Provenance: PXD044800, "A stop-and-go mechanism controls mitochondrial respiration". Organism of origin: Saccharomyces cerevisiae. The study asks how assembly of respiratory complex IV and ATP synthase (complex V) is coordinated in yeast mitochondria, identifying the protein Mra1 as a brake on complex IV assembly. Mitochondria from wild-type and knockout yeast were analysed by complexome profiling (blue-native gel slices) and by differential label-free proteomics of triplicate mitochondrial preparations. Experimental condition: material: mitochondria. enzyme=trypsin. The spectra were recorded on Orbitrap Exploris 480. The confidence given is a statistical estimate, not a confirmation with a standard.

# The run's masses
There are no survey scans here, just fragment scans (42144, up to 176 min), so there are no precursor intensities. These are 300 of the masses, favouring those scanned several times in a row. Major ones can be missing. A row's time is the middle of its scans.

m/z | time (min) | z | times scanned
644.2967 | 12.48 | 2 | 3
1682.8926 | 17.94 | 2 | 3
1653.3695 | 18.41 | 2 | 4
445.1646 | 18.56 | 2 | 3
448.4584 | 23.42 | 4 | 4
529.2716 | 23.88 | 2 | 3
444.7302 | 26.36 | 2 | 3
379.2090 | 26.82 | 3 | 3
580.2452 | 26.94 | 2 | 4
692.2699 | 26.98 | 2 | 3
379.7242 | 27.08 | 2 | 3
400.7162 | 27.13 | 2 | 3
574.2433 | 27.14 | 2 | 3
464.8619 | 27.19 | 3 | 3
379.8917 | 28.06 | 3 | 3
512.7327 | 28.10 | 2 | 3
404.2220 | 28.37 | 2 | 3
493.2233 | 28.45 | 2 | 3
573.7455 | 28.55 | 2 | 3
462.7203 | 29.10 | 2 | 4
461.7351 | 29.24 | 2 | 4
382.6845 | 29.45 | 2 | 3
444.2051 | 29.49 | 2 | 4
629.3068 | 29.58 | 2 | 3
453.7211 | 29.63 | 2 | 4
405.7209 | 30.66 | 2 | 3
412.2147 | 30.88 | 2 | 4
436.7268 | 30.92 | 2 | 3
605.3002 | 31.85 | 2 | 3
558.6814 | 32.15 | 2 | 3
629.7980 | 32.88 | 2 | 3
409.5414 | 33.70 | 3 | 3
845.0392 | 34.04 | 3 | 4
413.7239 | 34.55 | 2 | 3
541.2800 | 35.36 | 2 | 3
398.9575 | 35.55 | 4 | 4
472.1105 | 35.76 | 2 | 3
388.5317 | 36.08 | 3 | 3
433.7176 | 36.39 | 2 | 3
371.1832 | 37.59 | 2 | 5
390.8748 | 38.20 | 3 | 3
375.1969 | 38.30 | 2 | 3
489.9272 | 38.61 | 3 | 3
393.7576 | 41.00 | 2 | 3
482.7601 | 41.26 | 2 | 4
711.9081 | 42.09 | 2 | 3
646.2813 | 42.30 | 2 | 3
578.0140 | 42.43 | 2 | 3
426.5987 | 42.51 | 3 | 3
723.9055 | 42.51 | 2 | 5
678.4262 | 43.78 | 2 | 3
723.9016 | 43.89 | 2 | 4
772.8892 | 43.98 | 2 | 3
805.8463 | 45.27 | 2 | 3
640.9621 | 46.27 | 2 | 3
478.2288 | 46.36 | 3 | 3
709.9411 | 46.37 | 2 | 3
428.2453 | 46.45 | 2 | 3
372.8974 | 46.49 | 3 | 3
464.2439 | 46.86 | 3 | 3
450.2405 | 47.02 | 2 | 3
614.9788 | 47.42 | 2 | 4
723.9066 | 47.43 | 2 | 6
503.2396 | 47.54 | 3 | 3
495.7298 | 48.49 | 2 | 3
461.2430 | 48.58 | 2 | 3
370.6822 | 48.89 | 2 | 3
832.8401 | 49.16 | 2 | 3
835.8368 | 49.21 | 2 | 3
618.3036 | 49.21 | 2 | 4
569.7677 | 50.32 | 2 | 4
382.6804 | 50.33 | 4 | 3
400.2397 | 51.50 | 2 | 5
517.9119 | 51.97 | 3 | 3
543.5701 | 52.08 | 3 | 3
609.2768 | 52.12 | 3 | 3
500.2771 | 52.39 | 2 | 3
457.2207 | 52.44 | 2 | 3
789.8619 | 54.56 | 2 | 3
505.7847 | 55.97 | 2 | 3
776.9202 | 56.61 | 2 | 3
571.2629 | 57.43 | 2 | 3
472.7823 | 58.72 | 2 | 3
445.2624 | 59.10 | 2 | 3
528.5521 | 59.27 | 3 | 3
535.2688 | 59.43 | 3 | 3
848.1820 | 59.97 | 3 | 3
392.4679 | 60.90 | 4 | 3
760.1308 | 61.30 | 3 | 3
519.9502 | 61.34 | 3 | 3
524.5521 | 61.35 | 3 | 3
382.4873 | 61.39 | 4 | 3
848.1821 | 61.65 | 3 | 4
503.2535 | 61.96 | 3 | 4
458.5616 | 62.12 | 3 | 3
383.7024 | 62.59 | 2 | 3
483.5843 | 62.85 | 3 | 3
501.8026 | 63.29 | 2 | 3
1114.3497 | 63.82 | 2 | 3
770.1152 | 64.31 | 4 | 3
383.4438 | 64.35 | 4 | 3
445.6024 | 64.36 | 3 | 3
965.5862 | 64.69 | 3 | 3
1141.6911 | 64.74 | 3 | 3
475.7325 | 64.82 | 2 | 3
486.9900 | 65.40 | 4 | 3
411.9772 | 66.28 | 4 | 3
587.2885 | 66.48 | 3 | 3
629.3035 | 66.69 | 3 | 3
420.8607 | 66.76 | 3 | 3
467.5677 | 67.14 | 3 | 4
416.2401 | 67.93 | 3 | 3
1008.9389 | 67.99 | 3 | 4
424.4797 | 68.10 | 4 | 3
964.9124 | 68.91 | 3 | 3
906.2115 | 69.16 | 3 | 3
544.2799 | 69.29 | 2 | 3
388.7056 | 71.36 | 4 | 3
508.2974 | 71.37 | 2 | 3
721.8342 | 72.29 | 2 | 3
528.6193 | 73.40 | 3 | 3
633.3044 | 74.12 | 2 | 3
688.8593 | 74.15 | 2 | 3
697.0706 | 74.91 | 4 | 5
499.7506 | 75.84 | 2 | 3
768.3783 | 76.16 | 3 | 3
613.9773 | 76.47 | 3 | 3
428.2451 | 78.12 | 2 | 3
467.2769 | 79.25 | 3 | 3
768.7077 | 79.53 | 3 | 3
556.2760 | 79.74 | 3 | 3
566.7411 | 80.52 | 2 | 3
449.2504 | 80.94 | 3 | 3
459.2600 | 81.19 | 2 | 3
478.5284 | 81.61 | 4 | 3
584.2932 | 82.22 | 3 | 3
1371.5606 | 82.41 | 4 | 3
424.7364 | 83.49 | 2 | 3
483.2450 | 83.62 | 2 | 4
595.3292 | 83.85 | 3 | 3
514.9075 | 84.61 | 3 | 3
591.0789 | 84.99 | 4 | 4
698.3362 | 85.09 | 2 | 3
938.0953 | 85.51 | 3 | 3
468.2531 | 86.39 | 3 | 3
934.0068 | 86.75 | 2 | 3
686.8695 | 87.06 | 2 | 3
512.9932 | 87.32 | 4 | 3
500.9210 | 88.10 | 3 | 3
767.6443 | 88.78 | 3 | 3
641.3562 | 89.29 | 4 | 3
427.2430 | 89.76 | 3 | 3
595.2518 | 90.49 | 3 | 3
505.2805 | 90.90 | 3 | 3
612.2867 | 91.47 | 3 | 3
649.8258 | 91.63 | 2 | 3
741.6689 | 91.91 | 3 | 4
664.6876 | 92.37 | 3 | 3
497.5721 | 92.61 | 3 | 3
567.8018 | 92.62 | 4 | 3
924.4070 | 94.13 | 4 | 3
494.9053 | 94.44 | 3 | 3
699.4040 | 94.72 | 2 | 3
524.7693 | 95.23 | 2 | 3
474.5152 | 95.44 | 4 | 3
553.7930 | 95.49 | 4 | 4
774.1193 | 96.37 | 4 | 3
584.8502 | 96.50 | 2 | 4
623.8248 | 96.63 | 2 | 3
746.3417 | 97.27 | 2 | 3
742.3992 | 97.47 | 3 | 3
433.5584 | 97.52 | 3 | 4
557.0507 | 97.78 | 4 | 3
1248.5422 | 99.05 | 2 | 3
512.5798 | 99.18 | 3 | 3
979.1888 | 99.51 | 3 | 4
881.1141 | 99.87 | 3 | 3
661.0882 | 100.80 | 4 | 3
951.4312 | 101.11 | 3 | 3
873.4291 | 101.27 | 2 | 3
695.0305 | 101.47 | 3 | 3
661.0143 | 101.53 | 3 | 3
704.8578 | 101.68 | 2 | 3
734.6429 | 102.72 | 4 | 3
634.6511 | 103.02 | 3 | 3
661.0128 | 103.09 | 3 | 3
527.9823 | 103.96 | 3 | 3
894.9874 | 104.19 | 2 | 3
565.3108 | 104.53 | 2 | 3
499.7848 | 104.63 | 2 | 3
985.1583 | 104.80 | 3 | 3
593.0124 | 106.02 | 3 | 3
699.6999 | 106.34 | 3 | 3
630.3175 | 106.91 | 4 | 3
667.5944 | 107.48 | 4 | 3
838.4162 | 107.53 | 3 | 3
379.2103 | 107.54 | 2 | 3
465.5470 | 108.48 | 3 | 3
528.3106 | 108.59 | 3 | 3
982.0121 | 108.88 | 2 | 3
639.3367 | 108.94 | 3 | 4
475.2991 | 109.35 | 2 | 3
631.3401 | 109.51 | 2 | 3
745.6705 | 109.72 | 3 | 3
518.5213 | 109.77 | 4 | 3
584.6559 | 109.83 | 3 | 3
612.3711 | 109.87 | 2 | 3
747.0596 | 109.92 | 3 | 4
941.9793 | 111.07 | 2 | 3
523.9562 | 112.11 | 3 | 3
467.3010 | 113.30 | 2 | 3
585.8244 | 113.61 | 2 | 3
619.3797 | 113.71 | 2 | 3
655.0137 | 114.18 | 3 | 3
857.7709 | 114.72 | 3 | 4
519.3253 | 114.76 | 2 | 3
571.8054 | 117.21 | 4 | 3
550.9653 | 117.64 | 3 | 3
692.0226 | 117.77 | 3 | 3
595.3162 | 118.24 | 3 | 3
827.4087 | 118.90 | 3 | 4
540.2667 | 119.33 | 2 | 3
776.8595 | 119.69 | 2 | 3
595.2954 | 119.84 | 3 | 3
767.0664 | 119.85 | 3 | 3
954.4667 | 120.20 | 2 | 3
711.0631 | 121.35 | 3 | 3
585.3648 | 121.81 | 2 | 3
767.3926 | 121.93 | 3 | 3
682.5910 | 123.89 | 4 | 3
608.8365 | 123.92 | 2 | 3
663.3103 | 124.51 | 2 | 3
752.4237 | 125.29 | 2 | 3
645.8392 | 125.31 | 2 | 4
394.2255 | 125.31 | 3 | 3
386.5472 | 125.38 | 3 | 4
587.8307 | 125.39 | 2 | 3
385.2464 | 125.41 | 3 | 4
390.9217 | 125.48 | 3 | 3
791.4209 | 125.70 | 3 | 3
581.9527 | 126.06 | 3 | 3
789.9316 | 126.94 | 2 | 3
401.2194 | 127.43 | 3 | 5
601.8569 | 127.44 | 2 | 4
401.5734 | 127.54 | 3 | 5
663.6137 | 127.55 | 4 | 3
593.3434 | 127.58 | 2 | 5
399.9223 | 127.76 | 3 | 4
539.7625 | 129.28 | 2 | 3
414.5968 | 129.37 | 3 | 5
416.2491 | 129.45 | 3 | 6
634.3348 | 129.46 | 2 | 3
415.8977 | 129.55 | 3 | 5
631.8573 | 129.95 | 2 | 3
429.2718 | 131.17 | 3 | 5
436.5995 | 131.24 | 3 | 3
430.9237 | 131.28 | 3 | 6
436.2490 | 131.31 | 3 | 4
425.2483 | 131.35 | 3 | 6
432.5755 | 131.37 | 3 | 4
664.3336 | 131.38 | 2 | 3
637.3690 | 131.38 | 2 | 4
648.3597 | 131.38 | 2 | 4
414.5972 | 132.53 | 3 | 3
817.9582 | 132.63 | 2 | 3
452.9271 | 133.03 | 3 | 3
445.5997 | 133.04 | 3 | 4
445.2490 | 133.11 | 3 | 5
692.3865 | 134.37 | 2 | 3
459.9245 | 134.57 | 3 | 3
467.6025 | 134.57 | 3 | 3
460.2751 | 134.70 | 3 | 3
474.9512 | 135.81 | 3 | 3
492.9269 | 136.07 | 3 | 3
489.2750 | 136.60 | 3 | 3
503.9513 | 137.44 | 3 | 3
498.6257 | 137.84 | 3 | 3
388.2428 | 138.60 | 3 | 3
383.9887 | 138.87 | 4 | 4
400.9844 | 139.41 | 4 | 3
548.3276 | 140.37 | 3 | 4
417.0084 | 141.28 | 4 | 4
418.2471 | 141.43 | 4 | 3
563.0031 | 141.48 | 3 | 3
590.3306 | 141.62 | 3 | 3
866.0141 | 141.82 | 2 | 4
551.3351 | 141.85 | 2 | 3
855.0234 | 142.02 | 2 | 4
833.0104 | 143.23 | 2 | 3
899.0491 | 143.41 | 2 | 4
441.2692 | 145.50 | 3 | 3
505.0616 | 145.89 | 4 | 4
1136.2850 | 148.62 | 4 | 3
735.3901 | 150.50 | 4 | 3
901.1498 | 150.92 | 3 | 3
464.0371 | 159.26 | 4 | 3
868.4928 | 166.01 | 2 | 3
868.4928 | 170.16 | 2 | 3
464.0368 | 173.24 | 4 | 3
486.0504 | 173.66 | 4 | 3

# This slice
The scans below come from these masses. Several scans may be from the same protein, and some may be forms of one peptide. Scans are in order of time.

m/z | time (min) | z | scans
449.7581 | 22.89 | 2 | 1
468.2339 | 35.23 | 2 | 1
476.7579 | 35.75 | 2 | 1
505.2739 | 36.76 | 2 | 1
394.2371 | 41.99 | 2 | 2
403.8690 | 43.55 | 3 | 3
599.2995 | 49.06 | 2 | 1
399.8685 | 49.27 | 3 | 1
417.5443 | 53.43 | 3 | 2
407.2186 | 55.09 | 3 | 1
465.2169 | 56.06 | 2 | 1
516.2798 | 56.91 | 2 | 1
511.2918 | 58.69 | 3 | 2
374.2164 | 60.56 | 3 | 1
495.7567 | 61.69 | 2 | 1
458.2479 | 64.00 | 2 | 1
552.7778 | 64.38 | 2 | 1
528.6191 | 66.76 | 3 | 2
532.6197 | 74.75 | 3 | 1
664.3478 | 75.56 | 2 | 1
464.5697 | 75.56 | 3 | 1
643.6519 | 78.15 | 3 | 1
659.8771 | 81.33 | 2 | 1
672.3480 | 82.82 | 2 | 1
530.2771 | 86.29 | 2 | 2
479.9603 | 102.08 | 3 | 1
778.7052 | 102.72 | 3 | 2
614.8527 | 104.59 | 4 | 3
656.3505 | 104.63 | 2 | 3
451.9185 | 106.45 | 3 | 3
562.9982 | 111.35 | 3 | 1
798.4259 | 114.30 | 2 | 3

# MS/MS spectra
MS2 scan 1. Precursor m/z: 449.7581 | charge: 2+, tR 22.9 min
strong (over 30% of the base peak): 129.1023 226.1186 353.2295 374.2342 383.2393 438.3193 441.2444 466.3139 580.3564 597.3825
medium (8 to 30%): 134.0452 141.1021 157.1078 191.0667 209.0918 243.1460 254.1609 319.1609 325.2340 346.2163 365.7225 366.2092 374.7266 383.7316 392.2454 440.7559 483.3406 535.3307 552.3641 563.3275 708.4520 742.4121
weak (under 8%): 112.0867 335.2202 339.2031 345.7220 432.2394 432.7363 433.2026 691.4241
Interpreted peaks: 134.0452 (y1) | 191.0667 (y2) | 319.1609 (y3) | 433.2026 (y4) | 742.4121 (y7) | 254.1609 (b2) | 353.2295 (b3) | 466.3139 (b4) | 580.3564 (b5) | 708.4520 (b6) | 383.2393 (b7 2+) | 335.2202 (b3-H2O) | 563.3275 (b5-NH3) | 691.4241 (b6-NH3) | 345.7220 (b6-H2O 2+) | 346.2163 (b6-NH3 2+) | 374.2342 (b7-H2O 2+) | 374.7266 (b7-NH3 2+) | 325.2340 (a3) | 438.3193 (a4) | 552.3641 (a5) | 440.7559 (prec-H2O 2+) | 441.2444 (prec-NH3 2+) | 243.1460 (internal-NK) | 112.0867 (imm(R-NH3))
Putative peptide: RPVLNKGD (prob. 99%)

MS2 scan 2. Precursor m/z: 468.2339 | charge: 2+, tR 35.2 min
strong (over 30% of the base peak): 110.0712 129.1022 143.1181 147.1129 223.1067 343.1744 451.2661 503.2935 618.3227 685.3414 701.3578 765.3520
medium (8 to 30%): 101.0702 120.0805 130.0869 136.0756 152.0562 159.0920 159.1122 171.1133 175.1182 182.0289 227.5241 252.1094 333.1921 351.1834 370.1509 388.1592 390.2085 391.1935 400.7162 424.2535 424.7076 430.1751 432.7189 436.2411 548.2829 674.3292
Interpreted peaks: 175.1182 (y1) | 390.2085 (y3) | 503.2935 (y4) | 618.3227 (y5) | 765.3520 (y6) | 432.7189 (y7 2+) | 171.1133 (b2) | 674.3292 (b6) | 701.3578 (y6-CH4SO) | 400.7162 (y7-CH4SO 2+) | 143.1181 (a2) | 101.0702 (imm(Q))
Putative peptide: AVM[Oxidation]DLQSR (prob. 99%)

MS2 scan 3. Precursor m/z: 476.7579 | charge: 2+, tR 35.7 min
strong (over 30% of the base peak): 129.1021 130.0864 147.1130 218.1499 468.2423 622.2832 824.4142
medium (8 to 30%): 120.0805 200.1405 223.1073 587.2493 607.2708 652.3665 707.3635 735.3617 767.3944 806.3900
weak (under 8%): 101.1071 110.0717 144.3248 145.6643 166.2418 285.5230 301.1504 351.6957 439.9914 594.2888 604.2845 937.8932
Interpreted peaks: 147.1130 (y1) | 218.1499 (y2) | 652.3665 (y6) | 767.3944 (y7) | 824.4142 (y8) | 301.1504 (b3) | 622.2832 (b6) | 735.3617 (b7) | 129.1021 (y1-H2O) | 130.0864 (y1-NH3) | 200.1405 (y2-H2O) | 101.1071 (a1) | 594.2888 (a6) | 468.2423 (prec-NH3 2+) | 120.0805 (imm(F))
Putative peptide: KGDSSFIAK (prob. 99%)

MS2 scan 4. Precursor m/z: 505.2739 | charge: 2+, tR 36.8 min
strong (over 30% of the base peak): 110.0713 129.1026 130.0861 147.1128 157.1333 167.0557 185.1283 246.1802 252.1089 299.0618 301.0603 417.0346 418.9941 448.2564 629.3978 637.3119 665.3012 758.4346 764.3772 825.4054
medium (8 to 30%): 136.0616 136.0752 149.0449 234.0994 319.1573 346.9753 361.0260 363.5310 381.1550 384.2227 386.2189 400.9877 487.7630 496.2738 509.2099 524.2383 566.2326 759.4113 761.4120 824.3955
Interpreted peaks: 147.1128 (y1) | 246.1802 (y2) | 629.3978 (y7) | 758.4346 (y8) | 448.2564 (y9 2+) | 252.1089 (b3) | 381.1550 (b4) | 509.2099 (b6) | 566.2326 (b7) | 665.3012 (b8) | 764.3772 (b9) | 129.1026 (y1-H2O) | 130.0861 (y1-NH3) | 234.0994 (b3-H2O) | 496.2738 (prec-H2O 2+) | 110.0713 (imm(H))
Putative peptide: GGHEGAGVVVK (prob. 99%)

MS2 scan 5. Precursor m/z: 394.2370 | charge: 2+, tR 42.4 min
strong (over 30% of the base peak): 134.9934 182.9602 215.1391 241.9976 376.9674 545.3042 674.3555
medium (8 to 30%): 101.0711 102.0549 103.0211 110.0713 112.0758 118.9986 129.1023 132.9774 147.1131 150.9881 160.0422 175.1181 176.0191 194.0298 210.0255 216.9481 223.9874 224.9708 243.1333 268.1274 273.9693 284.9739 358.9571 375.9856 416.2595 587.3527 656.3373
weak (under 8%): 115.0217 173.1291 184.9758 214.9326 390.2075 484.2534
Interpreted peaks: 147.1131 (y1) | 587.3527 (y5) | 129.1023 (y1-H2O) | 173.1291 (a2) | 101.0711 (imm(Q))
Putative peptide: ISAQQLK (prob. 30%) or none of these (prob. 70%)

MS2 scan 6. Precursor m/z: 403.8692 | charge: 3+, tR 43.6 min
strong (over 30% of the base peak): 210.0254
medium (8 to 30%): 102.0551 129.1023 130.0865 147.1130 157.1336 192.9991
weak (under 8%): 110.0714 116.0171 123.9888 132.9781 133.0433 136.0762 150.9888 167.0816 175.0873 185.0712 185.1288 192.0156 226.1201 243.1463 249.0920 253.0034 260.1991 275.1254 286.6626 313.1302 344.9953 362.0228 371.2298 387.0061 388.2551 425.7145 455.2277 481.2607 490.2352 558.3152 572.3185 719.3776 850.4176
Interpreted peaks: 147.1130 (y1) | 260.1991 (y2) | 388.2551 (y3) | 719.3776 (y5) | 481.2607 (y7 2+) | 249.0920 (b2) | 129.1023 (y1-H2O) | 130.0865 (y1-NH3) | 371.2298 (y3-NH3) | 572.3185 (y4-H2O) | 102.0551 (imm(E))
Putative peptide: TM[Oxidation]NKEW[Oxidation]QLK (prob. 40%) or none of these (prob. 60%)

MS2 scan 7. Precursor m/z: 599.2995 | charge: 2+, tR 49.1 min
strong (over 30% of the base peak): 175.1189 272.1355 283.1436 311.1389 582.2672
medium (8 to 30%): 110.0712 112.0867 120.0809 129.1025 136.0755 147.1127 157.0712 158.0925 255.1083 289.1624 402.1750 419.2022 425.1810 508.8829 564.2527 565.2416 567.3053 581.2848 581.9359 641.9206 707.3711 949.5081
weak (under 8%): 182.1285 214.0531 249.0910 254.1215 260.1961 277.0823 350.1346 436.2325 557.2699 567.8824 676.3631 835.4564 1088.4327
Interpreted peaks: 147.1127 (y1) | 260.1961 (y2) | 707.3711 (y5) | 949.5081 (y7) | 249.0910 (b2) | 129.1025 (y1-H2O)
Putative peptide: TM[Oxidation]NKEW[Trp->Kynurenin]QLK (prob. 40%) or none of these (prob. 60%)

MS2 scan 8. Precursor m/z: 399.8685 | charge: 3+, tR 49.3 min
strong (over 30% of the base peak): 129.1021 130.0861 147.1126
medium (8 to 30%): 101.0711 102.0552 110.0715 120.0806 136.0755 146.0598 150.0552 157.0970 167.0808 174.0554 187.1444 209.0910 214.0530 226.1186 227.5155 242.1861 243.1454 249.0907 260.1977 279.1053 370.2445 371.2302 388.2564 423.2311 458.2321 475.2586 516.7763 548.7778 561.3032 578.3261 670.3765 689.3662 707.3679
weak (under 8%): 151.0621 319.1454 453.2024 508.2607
Interpreted peaks: 147.1126 (y1) | 260.1977 (y2) | 388.2564 (y3) | 578.3261 (y4) | 707.3679 (y5) | 475.2586 (y7 2+) | 548.7778 (y8 2+) | 249.0907 (b2) | 129.1021 (y1-H2O) | 130.0861 (y1-NH3) | 242.1861 (y2-H2O) | 370.2445 (y3-H2O) | 371.2302 (y3-NH3) | 561.3032 (y4-NH3) | 689.3662 (y5-H2O) | 516.7763 (y8-CH4SO 2+) | 101.0711 (imm(Q)) | 102.0552 (imm(E))
Putative peptide: TM[Oxidation]NKEW[Trp->Kynurenin]QLK (prob. 90%)

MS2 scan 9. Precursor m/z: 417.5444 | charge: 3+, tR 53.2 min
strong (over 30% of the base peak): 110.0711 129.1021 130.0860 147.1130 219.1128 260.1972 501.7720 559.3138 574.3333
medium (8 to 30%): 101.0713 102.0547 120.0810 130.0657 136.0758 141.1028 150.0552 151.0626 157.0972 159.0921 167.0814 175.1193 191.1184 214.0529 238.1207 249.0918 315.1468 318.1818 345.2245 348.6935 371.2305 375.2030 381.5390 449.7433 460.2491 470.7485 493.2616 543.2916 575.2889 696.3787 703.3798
Compared with scan 8, the neutral mass is about 53.03 Da heavier. Recurring here: scan 8's b2, y1 and y2. Shifted by that mass, divided by the ion's charge: that scan's y7 2+ to 501.7720, y8 2+ to 575.2889.
Interpreted peaks: 147.1130 (y1) | 260.1972 (y2) | 574.3333 (y4) | 703.3798 (y5) | 501.7720 (y7 2+) | 575.2889 (y8 2+) | 249.0918 (b2) | 129.1021 (y1-H2O) | 130.0860 (y1-NH3) | 371.2305 (y3-NH3) | 493.2616 (y7-NH3 2+) | 543.2916 (y8-CH4SO 2+) | 101.0713 (imm(Q)) | 102.0547 (imm(E)) | 159.0921 (imm(W))
Putative peptide: TM[Oxidation]NK[Carbamidomethyl]EWQLK (prob. 75%) or none of these (prob. 25%)

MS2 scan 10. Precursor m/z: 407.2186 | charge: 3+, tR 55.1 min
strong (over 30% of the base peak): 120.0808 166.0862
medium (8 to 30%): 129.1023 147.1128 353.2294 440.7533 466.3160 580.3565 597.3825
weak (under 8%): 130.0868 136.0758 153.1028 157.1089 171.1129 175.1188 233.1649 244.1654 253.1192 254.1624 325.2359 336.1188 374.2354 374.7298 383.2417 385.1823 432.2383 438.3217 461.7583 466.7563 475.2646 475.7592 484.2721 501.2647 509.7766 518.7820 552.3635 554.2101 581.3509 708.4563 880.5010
Relative to scan 1, this peptide measures about 321.13 Da heavier. Recurring here: scan 1's b2, b3, b4, b5, b6 and b7 2+.
Interpreted peaks: 166.0862 (y1) | 253.1192 (y2) | 254.1624 (b2) | 353.2294 (b3) | 466.3160 (b4) | 580.3565 (b5) | 708.4563 (b6) | 383.2417 (b7 2+) | 880.5010 (b8) | 440.7533 (b8 2+) | 484.2721 (b9 2+) | 374.2354 (b7-H2O 2+) | 374.7298 (b7-NH3 2+) | 432.2383 (b8-NH3 2+) | 475.2646 (b9-H2O 2+) | 475.7592 (b9-NH3 2+) | 518.7820 (b10-H2O 2+) | 325.2359 (a3) | 438.3217 (a4) | 552.3635 (a5) | 120.0808 (imm(F))
Putative peptide: RPVLNKGDSSF (prob. 99%)

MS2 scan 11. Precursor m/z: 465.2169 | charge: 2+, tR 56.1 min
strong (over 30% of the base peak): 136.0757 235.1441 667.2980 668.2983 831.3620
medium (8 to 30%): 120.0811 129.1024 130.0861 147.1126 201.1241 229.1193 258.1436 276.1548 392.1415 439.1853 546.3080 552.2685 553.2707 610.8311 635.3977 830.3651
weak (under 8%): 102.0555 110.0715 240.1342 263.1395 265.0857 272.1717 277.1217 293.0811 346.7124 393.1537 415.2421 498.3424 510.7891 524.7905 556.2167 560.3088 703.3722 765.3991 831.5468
Interpreted peaks: 147.1126 (y1) | 276.1548 (y2) | 439.1853 (y3) | 552.2685 (y4) | 667.2980 (y5) | 830.3651 (y6) | 263.1395 (b2) | 129.1024 (y1-H2O) | 130.0861 (y1-NH3) | 258.1436 (y2-H2O) | 235.1441 (a2) | 201.1241 (internal-DL-CO) | 229.1193 (internal-DL) | 265.0857 (internal-M[Dioxidation]E-CO) | 277.1217 (internal-LM[Dioxidation]) | 293.0811 (internal-M[Dioxidation]E) | 102.0555 (imm(E)) | 136.0757 (imm(Y))
Putative peptide: VYDLM[Dioxidation]EK (prob. 90%)

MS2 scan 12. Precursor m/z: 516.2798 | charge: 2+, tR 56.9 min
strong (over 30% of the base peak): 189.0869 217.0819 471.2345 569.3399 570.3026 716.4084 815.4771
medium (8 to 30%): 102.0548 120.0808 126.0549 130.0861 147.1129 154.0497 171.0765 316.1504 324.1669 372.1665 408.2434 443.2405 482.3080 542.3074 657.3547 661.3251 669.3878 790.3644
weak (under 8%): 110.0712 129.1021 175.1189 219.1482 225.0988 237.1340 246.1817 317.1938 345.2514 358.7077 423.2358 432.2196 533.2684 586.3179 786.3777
Interpreted peaks: 147.1129 (y1) | 246.1817 (y2) | 345.2514 (y3) | 482.3080 (y4) | 569.3399 (y5) | 716.4084 (y6) | 358.7077 (y6 2+) | 815.4771 (y7) | 408.2434 (y7 2+) | 217.0819 (b2) | 316.1504 (b3) | 786.3777 (b7) | 129.1021 (y1-H2O) | 130.0861 (y1-NH3) | 189.0869 (a2) | 225.0988 (internal-SH) | 237.1340 (internal-HV) | 324.1669 (internal-SHV) | 372.1665 (internal-FSH) | 423.2358 (internal-SHVV) | 471.2345 (internal-VFSH) | 102.0548 (imm(E)) | 110.0712 (imm(H)) | 120.0808 (imm(F))
Putative peptide: SEVFSHVVK (prob. 99%)

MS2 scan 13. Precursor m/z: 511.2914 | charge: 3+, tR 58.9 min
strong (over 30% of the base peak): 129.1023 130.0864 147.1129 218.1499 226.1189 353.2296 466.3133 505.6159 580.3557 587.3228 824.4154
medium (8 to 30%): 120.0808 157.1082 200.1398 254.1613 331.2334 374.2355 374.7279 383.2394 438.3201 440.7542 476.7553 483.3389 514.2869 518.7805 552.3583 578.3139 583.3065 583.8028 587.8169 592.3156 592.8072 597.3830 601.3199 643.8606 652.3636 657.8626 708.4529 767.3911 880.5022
Against scan 10, this peptide measures about 312.22 Da heavier. Shared peaks include scan 10's b2, b3, b4, b5, b6, b7 2+, b8 and b8 2+.
Interpreted peaks: 147.1129 (y1) | 218.1499 (y2) | 331.2334 (y3) | 652.3636 (y6) | 767.3911 (y7) | 824.4154 (y8) | 476.7553 (y9 2+) | 254.1613 (b2) | 353.2296 (b3) | 466.3133 (b4) | 580.3557 (b5) | 708.4529 (b6) | 383.2394 (b7 2+) | 880.5022 (b8) | 440.7542 (b8 2+) | 601.3199 (b11 2+) | 657.8626 (b12 2+) | 129.1023 (y1-H2O) | 130.0864 (y1-NH3) | 200.1398 (y2-H2O) | 374.2355 (b7-H2O 2+) | 374.7279 (b7-NH3 2+) | 518.7805 (b10-H2O 2+) | 592.3156 (b11-H2O 2+) | 592.8072 (b11-NH3 2+) | 438.3201 (a4) | 552.3583 (a5) | 505.6159 (prec-NH3 3+) | 120.0808 (imm(F))
Putative peptide: RPVLNKGDSSFIAK (prob. 99%)

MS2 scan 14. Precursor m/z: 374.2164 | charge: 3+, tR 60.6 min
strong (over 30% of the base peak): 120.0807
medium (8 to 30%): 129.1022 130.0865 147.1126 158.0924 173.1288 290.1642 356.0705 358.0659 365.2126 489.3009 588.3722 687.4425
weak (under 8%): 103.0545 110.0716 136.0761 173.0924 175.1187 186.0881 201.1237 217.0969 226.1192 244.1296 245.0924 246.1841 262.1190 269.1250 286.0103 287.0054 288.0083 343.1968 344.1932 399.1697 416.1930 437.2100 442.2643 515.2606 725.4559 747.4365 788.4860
Interpreted peaks: 147.1126 (y1) | 246.1841 (y2) | 489.3009 (y4) | 588.3722 (y5) | 687.4425 (y6) | 788.4860 (y7) | 262.1190 (b2) | 129.1022 (y1-H2O) | 130.0865 (y1-NH3) | 245.0924 (b2-NH3) | 416.1930 (b4-H2O) | 515.2606 (b5-H2O) | 158.0924 (internal-NA-CO) | 173.0924 (internal-AT) | 173.1288 (internal-TV-CO) | 186.0881 (internal-NA) | 201.1237 (internal-TV) | 244.1296 (internal-DK) | 343.1968 (internal-VDK) | 442.2643 (internal-VVDK) | 120.0807 (imm(F))
Putative peptide: FNATVVDKVK (prob. 99%)

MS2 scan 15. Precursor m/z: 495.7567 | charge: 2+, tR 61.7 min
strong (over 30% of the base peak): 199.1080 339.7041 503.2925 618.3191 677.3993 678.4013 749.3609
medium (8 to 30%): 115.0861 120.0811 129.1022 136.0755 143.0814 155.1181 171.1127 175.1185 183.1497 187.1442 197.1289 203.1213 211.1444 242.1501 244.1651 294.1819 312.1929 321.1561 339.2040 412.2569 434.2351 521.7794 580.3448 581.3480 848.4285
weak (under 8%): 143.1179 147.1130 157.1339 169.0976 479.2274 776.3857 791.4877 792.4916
Relative to scan 2, this peptide measures about 55.05 Da heavier. Shared peaks include scan 2's y1, y4 and y5.
Interpreted peaks: 175.1185 (y1) | 503.2925 (y4) | 618.3191 (y5) | 749.3609 (y6) | 848.4285 (y7) | 143.0814 (b2) | 242.1501 (b3) | 115.0861 (a2)
Putative peptide: AAVMDLQSR (prob. 99%)

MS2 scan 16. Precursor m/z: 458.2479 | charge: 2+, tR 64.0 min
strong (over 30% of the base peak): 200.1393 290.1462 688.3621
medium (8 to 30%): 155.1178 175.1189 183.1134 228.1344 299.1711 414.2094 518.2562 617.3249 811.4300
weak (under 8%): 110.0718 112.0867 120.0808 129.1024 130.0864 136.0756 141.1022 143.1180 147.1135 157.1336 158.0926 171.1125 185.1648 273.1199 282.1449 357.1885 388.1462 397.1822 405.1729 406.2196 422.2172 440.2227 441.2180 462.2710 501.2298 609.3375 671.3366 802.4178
Interpreted peaks: 175.1189 (y1) | 290.1462 (y2) | 405.1729 (y3) | 518.2562 (y4) | 617.3249 (y5) | 688.3621 (y6) | 228.1344 (b2) | 299.1711 (b3) | 158.0926 (y1-NH3) | 273.1199 (y2-NH3) | 388.1462 (y3-NH3) | 501.2298 (y4-NH3) | 671.3366 (y6-NH3) | 282.1449 (b3-NH3) | 200.1393 (a2) | 143.1180 (internal-AV-CO) | 171.1125 (internal-AV) | 112.0867 (imm(R-NH3))
Putative peptide: LNAVLDDR (prob. 65%) or LNVALDDR (prob. 5%) or none of these (prob. 30%)
These differ by one swap of neighbours.

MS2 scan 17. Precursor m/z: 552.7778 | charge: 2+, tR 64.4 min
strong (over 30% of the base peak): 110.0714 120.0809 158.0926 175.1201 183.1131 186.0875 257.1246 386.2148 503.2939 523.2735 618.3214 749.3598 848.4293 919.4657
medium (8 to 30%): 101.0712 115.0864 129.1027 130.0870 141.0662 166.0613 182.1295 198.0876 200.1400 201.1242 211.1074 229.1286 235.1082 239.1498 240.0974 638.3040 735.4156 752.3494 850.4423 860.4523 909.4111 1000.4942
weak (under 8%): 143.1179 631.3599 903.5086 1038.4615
Against scan 15, the neutral mass is about 114.04 Da heavier. The peaks in common include scan 15's y1, y4, y5, y6 and y7. Moved by the same mass: that scan's b2 to 257.1246 (b3 here).
Interpreted peaks: 175.1201 (y1) | 503.2939 (y4) | 618.3214 (y5) | 749.3598 (y6) | 848.4293 (y7) | 919.4657 (y8) | 186.0875 (b2) | 257.1246 (b3) | 240.0974 (b3-NH3) | 158.0926 (a2) | 229.1286 (a3) | 101.0712 (imm(Q))
Putative peptide: NAAVMDLQSR (prob. 99%)

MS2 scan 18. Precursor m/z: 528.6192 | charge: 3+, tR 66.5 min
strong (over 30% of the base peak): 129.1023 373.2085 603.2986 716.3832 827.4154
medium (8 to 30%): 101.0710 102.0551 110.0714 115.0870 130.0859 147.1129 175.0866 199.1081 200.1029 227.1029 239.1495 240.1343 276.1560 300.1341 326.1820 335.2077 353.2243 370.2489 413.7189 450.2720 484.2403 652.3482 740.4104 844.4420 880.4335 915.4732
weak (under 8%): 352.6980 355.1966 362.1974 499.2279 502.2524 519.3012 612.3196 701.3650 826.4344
Interpreted peaks: 147.1129 (y1) | 276.1560 (y2) | 373.2085 (y3) | 502.2524 (y4) | 603.2986 (y5) | 716.3832 (y6) | 844.4420 (y7) | 915.4732 (y8) | 370.2489 (b3) | 740.4104 (b6) | 129.1023 (y1-H2O) | 130.0859 (y1-NH3) | 355.1966 (y3-H2O) | 484.2403 (y4-H2O) | 826.4344 (y7-H2O) | 827.4154 (y7-NH3) | 413.7189 (y7-H2O 2+) | 239.1495 (b2-H2O) | 240.1343 (b2-NH3) | 450.2720 (b4-NH3) | 652.3482 (b5-NH3) | 326.1820 (b5-H2O 2+) | 362.1974 (b6-NH3 2+) | 101.0710 (a1) | 199.1081 (internal-EP-CO) | 200.1029 (internal-AQ) | 227.1029 (internal-EP) | 300.1341 (internal-PW[Oxidation]) | 499.2279 (internal-PW[Oxidation]AQ) | 102.0551 (imm(E))
Putative peptide: QKLPW[Oxidation]AQLTEPEK (prob. 75%) or none of these (prob. 25%)

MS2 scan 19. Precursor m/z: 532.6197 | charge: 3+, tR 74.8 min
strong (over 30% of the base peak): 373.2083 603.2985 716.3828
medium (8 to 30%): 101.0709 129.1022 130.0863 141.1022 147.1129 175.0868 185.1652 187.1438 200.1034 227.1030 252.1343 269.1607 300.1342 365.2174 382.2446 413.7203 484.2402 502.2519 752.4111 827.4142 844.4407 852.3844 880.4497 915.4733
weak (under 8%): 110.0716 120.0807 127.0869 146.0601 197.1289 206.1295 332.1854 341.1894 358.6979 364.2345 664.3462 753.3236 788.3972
Interpreted peaks: 147.1129 (y1) | 373.2083 (y3) | 502.2519 (y4) | 603.2985 (y5) | 716.3828 (y6) | 358.6979 (y6 2+) | 844.4407 (y7) | 915.4733 (y8) | 341.1894 (b5 2+) | 752.4111 (b6) | 129.1022 (y1-H2O) | 130.0863 (y1-NH3) | 484.2402 (y4-H2O) | 827.4142 (y7-NH3) | 413.7203 (y7-H2O 2+) | 664.3462 (b5-NH3) | 332.1854 (b5-H2O 2+) | 101.0709 (a1) | 200.1034 (internal-AQ) | 227.1030 (internal-EP)
Putative peptide: QK[Formyl]LPWAQLTEPEK (prob. 45%) or [Formyl]-QKLPWAQLTEPEK (prob. 40%) or none of these (prob. 15%)
Positional isomers that this scan does not fully resolve.

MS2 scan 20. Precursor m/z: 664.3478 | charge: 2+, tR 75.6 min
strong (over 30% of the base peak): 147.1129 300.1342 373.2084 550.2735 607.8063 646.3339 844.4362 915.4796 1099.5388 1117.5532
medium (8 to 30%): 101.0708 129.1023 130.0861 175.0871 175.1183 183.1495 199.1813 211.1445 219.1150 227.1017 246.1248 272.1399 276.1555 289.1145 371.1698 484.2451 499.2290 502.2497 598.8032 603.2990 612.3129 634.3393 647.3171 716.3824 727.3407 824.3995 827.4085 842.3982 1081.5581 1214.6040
Interpreted peaks: 147.1129 (y1) | 276.1555 (y2) | 373.2084 (y3) | 502.2497 (y4) | 603.2990 (y5) | 716.3824 (y6) | 844.4362 (y7) | 915.4796 (y8) | 1117.5532 (y9) | 1214.6040 (y10) | 607.8063 (y10 2+) | 211.1445 (b2) | 612.3129 (b5) | 129.1023 (y1-H2O) | 130.0861 (y1-NH3) | 484.2451 (y4-H2O) | 827.4085 (y7-NH3) | 1099.5388 (y9-H2O) | 550.2735 (y9-H2O 2+) | 598.8032 (y10-H2O 2+) | 183.1495 (a2) | 227.1017 (internal-EP) | 272.1399 (internal-PW[Oxidation]-CO) | 300.1342 (internal-PW[Oxidation]) | 371.1698 (internal-PW[Oxidation]A) | 499.2290 (internal-PW[Oxidation]AQ) | 101.0708 (imm(Q))
Putative peptide: LPW[Oxidation]AQLTEPEK (prob. 90%)

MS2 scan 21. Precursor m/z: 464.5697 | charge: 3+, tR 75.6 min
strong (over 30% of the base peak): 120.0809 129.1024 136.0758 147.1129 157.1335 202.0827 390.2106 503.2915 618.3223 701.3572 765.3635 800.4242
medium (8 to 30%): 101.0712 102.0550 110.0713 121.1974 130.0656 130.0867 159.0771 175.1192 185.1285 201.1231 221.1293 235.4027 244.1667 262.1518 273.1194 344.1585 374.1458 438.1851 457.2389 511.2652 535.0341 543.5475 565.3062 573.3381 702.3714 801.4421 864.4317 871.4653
Relative to scan 2, this peptide measures about 456.23 Da heavier. Shared peaks include scan 2's y1, y3, y4, y5 and y6.
Interpreted peaks: 175.1192 (y1) | 262.1518 (y2) | 390.2106 (y3) | 503.2915 (y4) | 618.3223 (y5) | 765.3635 (y6) | 864.4317 (y7) | 185.1285 (b2) | 457.2389 (b5) | 701.3572 (y6-CH4SO) | 800.4242 (y7-CH4SO) | 871.4653 (y8-CH4SO) | 157.1335 (a2) | 244.1667 (a3) | 201.1231 (internal-LS) | 202.0827 (internal-SN) | 273.1194 (internal-SNA) | 344.1585 (internal-SNAA) | 101.0712 (imm(Q))
Putative peptide: ALSNAAVM[Oxidation]DLQSR (prob. 99%)

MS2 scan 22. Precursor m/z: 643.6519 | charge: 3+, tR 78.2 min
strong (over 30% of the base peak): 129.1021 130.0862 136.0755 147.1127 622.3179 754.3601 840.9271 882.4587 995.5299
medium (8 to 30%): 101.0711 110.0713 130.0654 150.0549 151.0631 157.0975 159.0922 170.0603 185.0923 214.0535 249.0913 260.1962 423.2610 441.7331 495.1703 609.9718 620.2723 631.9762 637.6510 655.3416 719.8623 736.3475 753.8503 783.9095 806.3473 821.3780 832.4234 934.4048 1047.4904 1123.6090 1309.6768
Relative to scan 8, the neutral mass is about 731.35 Da heavier. Shared peaks include scan 8's b2, y1 and y2. Shifted by that mass, divided by the ion's charge: scan 8's y4 to 1309.6768 (y10 here), y7 2+ to 840.9271 (y13 2+ here).
Interpreted peaks: 147.1127 (y1) | 260.1962 (y2) | 423.2610 (y3) | 754.3601 (y6) | 882.4587 (y7) | 441.7331 (y7 2+) | 995.5299 (y8) | 1123.6090 (y9) | 1309.6768 (y10) | 655.3416 (y10 2+) | 719.8623 (y11 2+) | 783.9095 (y12 2+) | 840.9271 (y13 2+) | 609.9718 (y14 3+) | 249.0913 (b2) | 620.2723 (b5) | 806.3473 (b6) | 934.4048 (b7) | 1047.4904 (b8) | 753.8503 (b12 2+) | 129.1021 (y1-H2O) | 130.0862 (y1-NH3) | 736.3475 (y6-H2O) | 832.4234 (y13-NH3 2+) | 185.0923 (b2-CH4SO) | 622.3179 (prec-CH4SO 3+) | 637.6510 (prec-H2O 3+) | 495.1703 (internal-SDEY) | 101.0711 (imm(Q)) | 136.0755 (imm(Y)) | 159.0922 (imm(W))
Putative peptide: TM[Oxidation]NKEWQLKSDEYLK (prob. 99%)

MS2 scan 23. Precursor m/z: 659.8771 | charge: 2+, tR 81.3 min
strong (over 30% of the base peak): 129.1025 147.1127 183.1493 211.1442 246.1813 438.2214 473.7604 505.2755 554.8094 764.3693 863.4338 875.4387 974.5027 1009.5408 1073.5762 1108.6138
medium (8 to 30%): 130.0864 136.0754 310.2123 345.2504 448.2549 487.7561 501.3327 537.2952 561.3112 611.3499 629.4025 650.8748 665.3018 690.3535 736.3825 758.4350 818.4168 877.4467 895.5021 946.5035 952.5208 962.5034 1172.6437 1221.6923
Compared with scan 4, this peptide measures about 309.21 Da heavier. The peaks in common include that scan's y1, y2, y7, y8 and y9 2+. Moved by the same mass: that scan's b3 to 561.3112 (b6 here), b4 to 690.3535 (b7 here), b6 to 818.4168 (b9 here), b7 to 875.4387 (b10 here), b8 to 974.5027 (b11 here).
Interpreted peaks: 147.1127 (y1) | 246.1813 (y2) | 345.2504 (y3) | 501.3327 (y5) | 629.4025 (y7) | 758.4350 (y8) | 895.5021 (y9) | 448.2549 (y9 2+) | 952.5208 (y10) | 1009.5408 (y11) | 505.2755 (y11 2+) | 1108.6138 (y12) | 554.8094 (y12 2+) | 1221.6923 (y13) | 611.3499 (y13 2+) | 211.1442 (b2) | 310.2123 (b3) | 561.3112 (b6) | 690.3535 (b7) | 818.4168 (b9) | 875.4387 (b10) | 438.2214 (b10 2+) | 974.5027 (b11) | 487.7561 (b11 2+) | 1073.5762 (b12) | 537.2952 (b12 2+) | 1172.6437 (b13) | 129.1025 (y1-H2O) | 130.0864 (y1-NH3) | 183.1493 (a2) | 650.8748 (prec-H2O 2+)
Putative peptide: PLVGGHEGAGVVVK (prob. 99%)

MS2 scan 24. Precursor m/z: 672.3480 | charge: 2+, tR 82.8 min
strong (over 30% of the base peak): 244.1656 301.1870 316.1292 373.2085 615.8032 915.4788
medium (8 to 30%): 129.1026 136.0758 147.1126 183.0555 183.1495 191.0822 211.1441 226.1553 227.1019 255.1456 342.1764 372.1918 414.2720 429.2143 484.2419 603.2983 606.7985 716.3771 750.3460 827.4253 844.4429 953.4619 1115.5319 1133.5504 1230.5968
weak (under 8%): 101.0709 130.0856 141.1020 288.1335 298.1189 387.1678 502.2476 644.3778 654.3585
Relative to scan 20, the neutral mass is about 16.00 Da heavier. The peaks in common include scan 20's b2, y1, y3, y4, y5, y6, y7 and y8. Moved by the same mass, divided by the ion's charge: scan 20's y9 to 1133.5504, y10 to 1230.5968, y10 2+ to 615.8032.
Interpreted peaks: 147.1126 (y1) | 373.2085 (y3) | 502.2476 (y4) | 603.2983 (y5) | 716.3771 (y6) | 844.4429 (y7) | 915.4788 (y8) | 1133.5504 (y9) | 1230.5968 (y10) | 615.8032 (y10 2+) | 211.1441 (b2) | 429.2143 (b3) | 129.1026 (y1-H2O) | 130.0856 (y1-NH3) | 484.2419 (y4-H2O) | 1115.5319 (y9-H2O) | 606.7985 (y10-H2O 2+) | 953.4619 (b8-H2O) | 183.1495 (a2) | 227.1019 (internal-EP) | 288.1335 (internal-PW[Dioxidation]-CO) | 316.1292 (internal-PW[Dioxidation]) | 387.1678 (internal-PW[Dioxidation]A) | 101.0709 (imm(Q))
Putative peptide: LPW[Dioxidation]AQLTEPEK (prob. 90%)

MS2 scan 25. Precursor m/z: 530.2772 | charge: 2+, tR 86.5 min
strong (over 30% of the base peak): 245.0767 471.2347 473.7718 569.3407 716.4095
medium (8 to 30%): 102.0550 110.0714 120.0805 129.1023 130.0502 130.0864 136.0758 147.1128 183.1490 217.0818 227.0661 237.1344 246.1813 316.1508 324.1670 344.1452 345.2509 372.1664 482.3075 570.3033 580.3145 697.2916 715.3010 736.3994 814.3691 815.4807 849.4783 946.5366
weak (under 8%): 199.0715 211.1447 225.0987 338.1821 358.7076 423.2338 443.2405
Compared with scan 12, the neutral mass is about 27.99 Da heavier. Recurring here: scan 12's y1, y2, y3, y4, y5, y6, y6 2+ and y7. Moved by the same mass: that scan's b2 to 245.0767, b3 to 344.1452, b7 to 814.3691.
Interpreted peaks: 147.1128 (y1) | 246.1813 (y2) | 345.2509 (y3) | 482.3075 (y4) | 569.3407 (y5) | 716.4095 (y6) | 358.7076 (y6 2+) | 815.4807 (y7) | 245.0767 (b2) | 344.1452 (b3) | 715.3010 (b6) | 814.3691 (b7) | 129.1023 (y1-H2O) | 130.0864 (y1-NH3) | 227.0661 (b2-H2O) | 697.2916 (b6-H2O) | 217.0818 (a2) | 316.1508 (a3) | 225.0987 (internal-SH) | 237.1344 (internal-HV) | 324.1670 (internal-SHV) | 372.1664 (internal-FSH) | 423.2338 (internal-SHVV) | 471.2347 (internal-VFSH) | 102.0550 (imm(E)) | 110.0714 (imm(H)) | 120.0805 (imm(F))
Putative peptide: [Formyl]-SEVFSHVVK (prob. 85%) or none of these (prob. 15%)

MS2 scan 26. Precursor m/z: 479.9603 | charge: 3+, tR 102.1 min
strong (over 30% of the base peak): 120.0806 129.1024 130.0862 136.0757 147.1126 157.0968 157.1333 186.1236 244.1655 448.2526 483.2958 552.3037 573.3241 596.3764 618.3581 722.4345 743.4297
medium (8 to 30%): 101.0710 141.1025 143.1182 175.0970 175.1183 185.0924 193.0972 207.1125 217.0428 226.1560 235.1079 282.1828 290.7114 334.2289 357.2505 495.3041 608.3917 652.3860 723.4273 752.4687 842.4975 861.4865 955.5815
Interpreted peaks: 147.1126 (y1) | 244.1655 (y2) | 357.2505 (y3) | 573.3241 (y5) | 743.4297 (y7) | 842.4975 (y8) | 955.5815 (y9) | 185.0924 (b2) | 483.2958 (b4) | 596.3764 (b5) | 752.4687 (b7) | 129.1024 (y1-H2O) | 130.0862 (y1-NH3) | 226.1560 (y2-H2O) | 157.0968 (a2)
Putative peptide: SPIK[Carbamidomethyl]IVGLSELPK (prob. 65%) or [Carbamidomethyl]-SPIKIVGLSELPK (prob. 5%) or none of these (prob. 30%)
Positional isomers that this scan does not fully resolve.

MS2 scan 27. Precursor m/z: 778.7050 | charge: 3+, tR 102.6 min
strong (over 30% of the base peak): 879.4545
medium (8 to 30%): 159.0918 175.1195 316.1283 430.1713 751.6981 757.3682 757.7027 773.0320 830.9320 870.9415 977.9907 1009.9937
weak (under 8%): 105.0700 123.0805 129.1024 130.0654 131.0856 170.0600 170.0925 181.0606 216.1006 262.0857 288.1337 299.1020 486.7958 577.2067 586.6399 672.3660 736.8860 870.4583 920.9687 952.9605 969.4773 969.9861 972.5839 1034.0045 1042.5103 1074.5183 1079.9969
Interpreted peaks: 175.1195 (y1) | 952.9605 (y16 2+) | 1009.9937 (y17 2+) | 1074.5183 (y18 2+) | 316.1283 (b2) | 430.1713 (b3) | 672.3660 (y5-NH3) | 288.1337 (a2) | 773.0320 (prec-NH3 3+) | 159.0918 (imm(W))
Putative peptide: WENMPSTEQQDIVSK[Carbamidomethyl]LSER (prob. 35%) or none of these (prob. 65%)

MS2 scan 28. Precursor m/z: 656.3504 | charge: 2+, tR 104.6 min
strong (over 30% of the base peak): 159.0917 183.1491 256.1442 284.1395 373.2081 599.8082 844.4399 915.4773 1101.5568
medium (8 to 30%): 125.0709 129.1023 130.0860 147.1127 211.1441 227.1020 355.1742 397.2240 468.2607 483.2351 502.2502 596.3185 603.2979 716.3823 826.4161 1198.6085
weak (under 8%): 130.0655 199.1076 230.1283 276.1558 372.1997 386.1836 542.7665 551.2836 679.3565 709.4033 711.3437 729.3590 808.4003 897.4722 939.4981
Relative to scan 20, this peptide measures about 15.99 Da lighter. The peaks in common include scan 20's y1, y2, y3, y4, y5, y6, y7 and y8. Shifted by that mass, divided by the ion's charge: scan 20's b5 to 596.3185, y9 to 1101.5568, y10 to 1198.6085, y10 2+ to 599.8082.
Interpreted peaks: 147.1127 (y1) | 276.1558 (y2) | 373.2081 (y3) | 502.2502 (y4) | 603.2979 (y5) | 716.3823 (y6) | 844.4399 (y7) | 915.4773 (y8) | 1101.5568 (y9) | 551.2836 (y9 2+) | 1198.6085 (y10) | 599.8082 (y10 2+) | 211.1441 (b2) | 397.2240 (b3) | 468.2607 (b4) | 596.3185 (b5) | 709.4033 (b6) | 939.4981 (b8) | 129.1023 (y1-H2O) | 130.0860 (y1-NH3) | 897.4722 (y8-H2O) | 542.7665 (y9-NH3 2+) | 183.1491 (a2) | 199.1076 (internal-EP-CO) | 227.1020 (internal-EP) | 256.1442 (internal-PW-CO) | 284.1395 (internal-PW) | 355.1742 (internal-PWA) | 386.1836 (internal-WAQ) | 483.2351 (internal-PWAQ) | 159.0917 (imm(W))
Putative peptide: LPWAQLTEPEK (prob. 99%)

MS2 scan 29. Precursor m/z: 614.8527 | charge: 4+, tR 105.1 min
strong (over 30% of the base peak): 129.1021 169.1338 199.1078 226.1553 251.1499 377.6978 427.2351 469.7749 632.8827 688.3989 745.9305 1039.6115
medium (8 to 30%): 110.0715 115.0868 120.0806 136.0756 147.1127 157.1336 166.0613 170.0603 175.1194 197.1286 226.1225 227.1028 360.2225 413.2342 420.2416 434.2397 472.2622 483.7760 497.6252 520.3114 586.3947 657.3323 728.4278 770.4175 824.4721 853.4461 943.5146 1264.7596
Interpreted peaks: 147.1127 (y1) | 360.2225 (y3) | 586.3947 (y5) | 1039.6115 (y9) | 520.3114 (y9 2+) | 1264.7596 (y11) | 632.8827 (y11 2+) | 745.9305 (y13 2+) | 497.6252 (y13 3+) | 251.1499 (b2) | 657.3323 (b5) | 770.4175 (b6) | 434.2397 (b7 2+) | 483.7760 (b8 2+) | 129.1021 (y1-H2O) | 688.3989 (y12-H2O 2+) | 169.1338 (internal-PV-CO) | 197.1286 (internal-PV) | 199.1078 (internal-PE-CO) | 226.1553 (internal-PK) | 227.1028 (internal-PE) | 110.0715 (imm(H)) | 136.0756 (imm(Y))
Putative peptide: LHYKDIPVPEPKPNEILINVK (prob. 99%)

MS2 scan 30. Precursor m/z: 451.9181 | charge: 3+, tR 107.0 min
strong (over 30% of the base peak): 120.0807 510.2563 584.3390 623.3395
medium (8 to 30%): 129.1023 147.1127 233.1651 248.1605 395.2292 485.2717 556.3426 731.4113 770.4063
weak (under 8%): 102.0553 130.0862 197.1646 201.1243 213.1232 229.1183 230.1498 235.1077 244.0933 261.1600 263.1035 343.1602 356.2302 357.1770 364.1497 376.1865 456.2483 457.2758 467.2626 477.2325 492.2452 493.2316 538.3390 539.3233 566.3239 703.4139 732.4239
Interpreted peaks: 147.1127 (y1) | 248.1605 (y2) | 395.2292 (y3) | 510.2563 (y4) | 623.3395 (y5) | 770.4063 (y6) | 356.2302 (b4) | 485.2717 (b5) | 584.3390 (b6) | 731.4113 (b7) | 129.1023 (y1-H2O) | 130.0862 (y1-NH3) | 230.1498 (y2-H2O) | 492.2452 (y4-H2O) | 493.2316 (y4-NH3) | 467.2626 (b5-H2O) | 566.3239 (b6-H2O) | 457.2758 (a5) | 556.3426 (a6) | 703.4139 (a7) | 201.1243 (internal-EV-CO) | 229.1183 (internal-EV) | 233.1651 (internal-FI-CO) | 235.1077 (internal-DF-CO) | 244.0933 (internal-GGE) | 261.1600 (internal-FI) | 263.1035 (internal-DF) | 343.1602 (internal-GGEV) | 357.1770 (internal-LGGE) | 364.1497 (internal-DFT) | 376.1865 (internal-EVF) | 477.2325 (internal-IDFT) | 102.0553 (imm(E)) | 120.0807 (imm(F))
Putative peptide: KLGGEVFIDFTK (prob. 99%)

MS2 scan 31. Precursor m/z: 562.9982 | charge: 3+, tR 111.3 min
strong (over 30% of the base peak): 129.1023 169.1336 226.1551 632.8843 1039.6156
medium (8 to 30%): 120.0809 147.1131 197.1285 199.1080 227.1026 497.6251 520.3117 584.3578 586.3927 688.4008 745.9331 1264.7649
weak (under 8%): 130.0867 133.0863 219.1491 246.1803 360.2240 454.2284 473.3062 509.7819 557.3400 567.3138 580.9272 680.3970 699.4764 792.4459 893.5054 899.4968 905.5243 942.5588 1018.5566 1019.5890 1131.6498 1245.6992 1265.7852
Against scan 29, this peptide measures about 769.41 Da lighter. Recurring here: that scan's y3, y5, y9, y9 2+, y11, y11 2+, y13 2+ and y13 3+.
Interpreted peaks: 147.1131 (y1) | 246.1803 (y2) | 360.2240 (y3) | 473.3062 (y4) | 586.3927 (y5) | 699.4764 (y6) | 942.5588 (y8) | 1039.6156 (y9) | 520.3117 (y9 2+) | 584.3578 (y10 2+) | 1264.7649 (y11) | 632.8843 (y11 2+) | 745.9331 (y13 2+) | 497.6251 (y13 3+) | 197.1285 (b2) | 129.1023 (y1-H2O) | 130.0867 (y1-NH3) | 688.4008 (y12-H2O 2+) | 169.1336 (a2) | 199.1080 (internal-PE-CO) | 226.1551 (internal-PK) | 227.1026 (internal-PE) | 454.2284 (internal-PNEI) | 567.3138 (internal-PNEIL) | 680.3970 (internal-PNEILI)
Putative peptide: PVPEPKPNEILINVK (prob. 99%)

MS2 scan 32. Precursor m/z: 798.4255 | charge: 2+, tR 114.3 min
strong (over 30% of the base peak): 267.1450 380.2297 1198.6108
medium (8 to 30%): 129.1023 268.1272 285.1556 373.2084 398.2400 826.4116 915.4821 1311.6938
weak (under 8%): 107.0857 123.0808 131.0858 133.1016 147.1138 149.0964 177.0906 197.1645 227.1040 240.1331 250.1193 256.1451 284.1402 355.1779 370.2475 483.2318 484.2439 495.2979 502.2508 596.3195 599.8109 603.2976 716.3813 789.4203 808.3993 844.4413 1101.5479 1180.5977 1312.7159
Against scan 28, the neutral mass is about 284.15 Da heavier. Shared peaks include scan 28's y4, y5, y6, y7, y8, y9, y10 and y10 2+. Moved by the same mass: that scan's b2 to 495.2979 (b4 here).
Interpreted peaks: 147.1138 (y1) | 373.2084 (y3) | 502.2508 (y4) | 603.2976 (y5) | 716.3813 (y6) | 844.4413 (y7) | 915.4821 (y8) | 1101.5479 (y9) | 1198.6108 (y10) | 599.8109 (y10 2+) | 1311.6938 (y11) | 285.1556 (b2) | 398.2400 (b3) | 495.2979 (b4) | 129.1023 (y1-H2O) | 484.2439 (y4-H2O) | 1180.5977 (y10-H2O) | 267.1450 (b2-H2O) | 268.1272 (b2-NH3) | 380.2297 (b3-H2O) | 370.2475 (a3) | 789.4203 (prec-H2O 2+) | 227.1040 (internal-EP) | 256.1451 (internal-PW-CO) | 284.1402 (internal-PW) | 355.1779 (internal-PWA) | 483.2318 (internal-PWAQ) | 596.3195 (internal-PWAQL)
Putative peptide: QK[Formyl]LPWAQLTEPEK (prob. 65%) or [Formyl]-QKLPWAQLTEPEK (prob. 20%)
Positional isomers that this scan does not fully resolve.

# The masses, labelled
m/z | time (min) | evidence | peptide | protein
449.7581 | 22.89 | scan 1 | RPVLNKGD | COX5A
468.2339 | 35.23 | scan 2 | AVM[Oxidation]DLQSR | COX5A
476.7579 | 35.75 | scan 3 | KGDSSFIAK | COX5A
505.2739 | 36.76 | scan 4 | GGHEGAGVVVK | ADH3 (or a close relative)
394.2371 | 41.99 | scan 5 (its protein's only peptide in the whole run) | ISAQQLK (only a guess) | MRPL16, if the peptide is right (rests on one peptide)
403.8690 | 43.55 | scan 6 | TM[Oxidation]NKEW[Oxidation]QLK (only a guess) | COX5A, if the peptide is right
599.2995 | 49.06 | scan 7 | TM[Oxidation]NKEW[Trp->Kynurenin]QLK (only a guess) | COX5A, if the peptide is right
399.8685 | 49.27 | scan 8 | TM[Oxidation]NKEW[Trp->Kynurenin]QLK | COX5A
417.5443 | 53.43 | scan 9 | TM[Oxidation]NK[Carbamidomethyl]EWQLK (uncertain) | COX5A, if the peptide is right
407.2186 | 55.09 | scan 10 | RPVLNKGDSSF | COX5A
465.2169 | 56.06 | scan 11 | VYDLM[Dioxidation]EK | ADH3
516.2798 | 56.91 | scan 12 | SEVFSHVVK | ADH3
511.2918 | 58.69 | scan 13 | RPVLNKGDSSFIAK | COX5A
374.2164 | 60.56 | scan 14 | FNATVVDKVK | YNL247W
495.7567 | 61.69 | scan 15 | AAVMDLQSR | COX5A
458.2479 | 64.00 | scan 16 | LNAVLDDR (uncertain) | -
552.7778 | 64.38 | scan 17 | NAAVMDLQSR | COX5A
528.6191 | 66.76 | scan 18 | QKLPW[Oxidation]AQLTEPEK (uncertain) | COX5A, if the peptide is right
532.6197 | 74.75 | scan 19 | QK[Formyl]LPWAQLTEPEK (site uncertain) | COX5A
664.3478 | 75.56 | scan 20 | LPW[Oxidation]AQLTEPEK | COX5A
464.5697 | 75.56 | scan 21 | ALSNAAVM[Oxidation]DLQSR | COX5A
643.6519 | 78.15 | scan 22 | TM[Oxidation]NKEWQLKSDEYLK | COX5A
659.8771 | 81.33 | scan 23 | PLVGGHEGAGVVVK | ADH3
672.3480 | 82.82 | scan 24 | LPW[Dioxidation]AQLTEPEK | COX5A
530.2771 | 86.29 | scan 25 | [Formyl]-SEVFSHVVK | ADH3
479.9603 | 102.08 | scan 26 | SPIK[Carbamidomethyl]IVGLSELPK (uncertain) | ADH3, if the peptide is right
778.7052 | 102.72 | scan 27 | WENMPSTEQQDIVSK[Carbamidomethyl]LSER (only a guess) | COX5A, if the peptide is right
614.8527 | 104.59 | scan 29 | LHYKDIPVPEPKPNEILINVK | ADH3
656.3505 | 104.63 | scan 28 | LPWAQLTEPEK | COX5A
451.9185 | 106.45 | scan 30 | KLGGEVFIDFTK | ADH3
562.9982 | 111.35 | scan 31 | PVPEPKPNEILINVK | ADH3
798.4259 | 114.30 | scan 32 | QK[Formyl]LPWAQLTEPEK (site uncertain) | COX5A

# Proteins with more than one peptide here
- Scans 1, 2, 3, 8, 10, 13, 15, 17, 19, 20, 21, 22, 24, 28 and 32: 12 peptides of Cytochrome c oxidase subunit 5A, mitochondrial (COX5A, P00424). These scans cover residues 25-37, 57-69, 84-97 and 123-137 of its 153 residues. Scans 6, 7, 9, 18 and 27 may belong here too.
- Scans 4, 11, 12, 23, 25, 29, 30 and 31: 7 peptides of Alcohol dehydrogenase 3, mitochondrial (ADH3, P07246). These scans cover residues 46-66, 89-102, 240-251, 306-314 and 356-362 of its 375 residues. 1 of the peptides could also come from a close relative. Scan 26 may belong here too.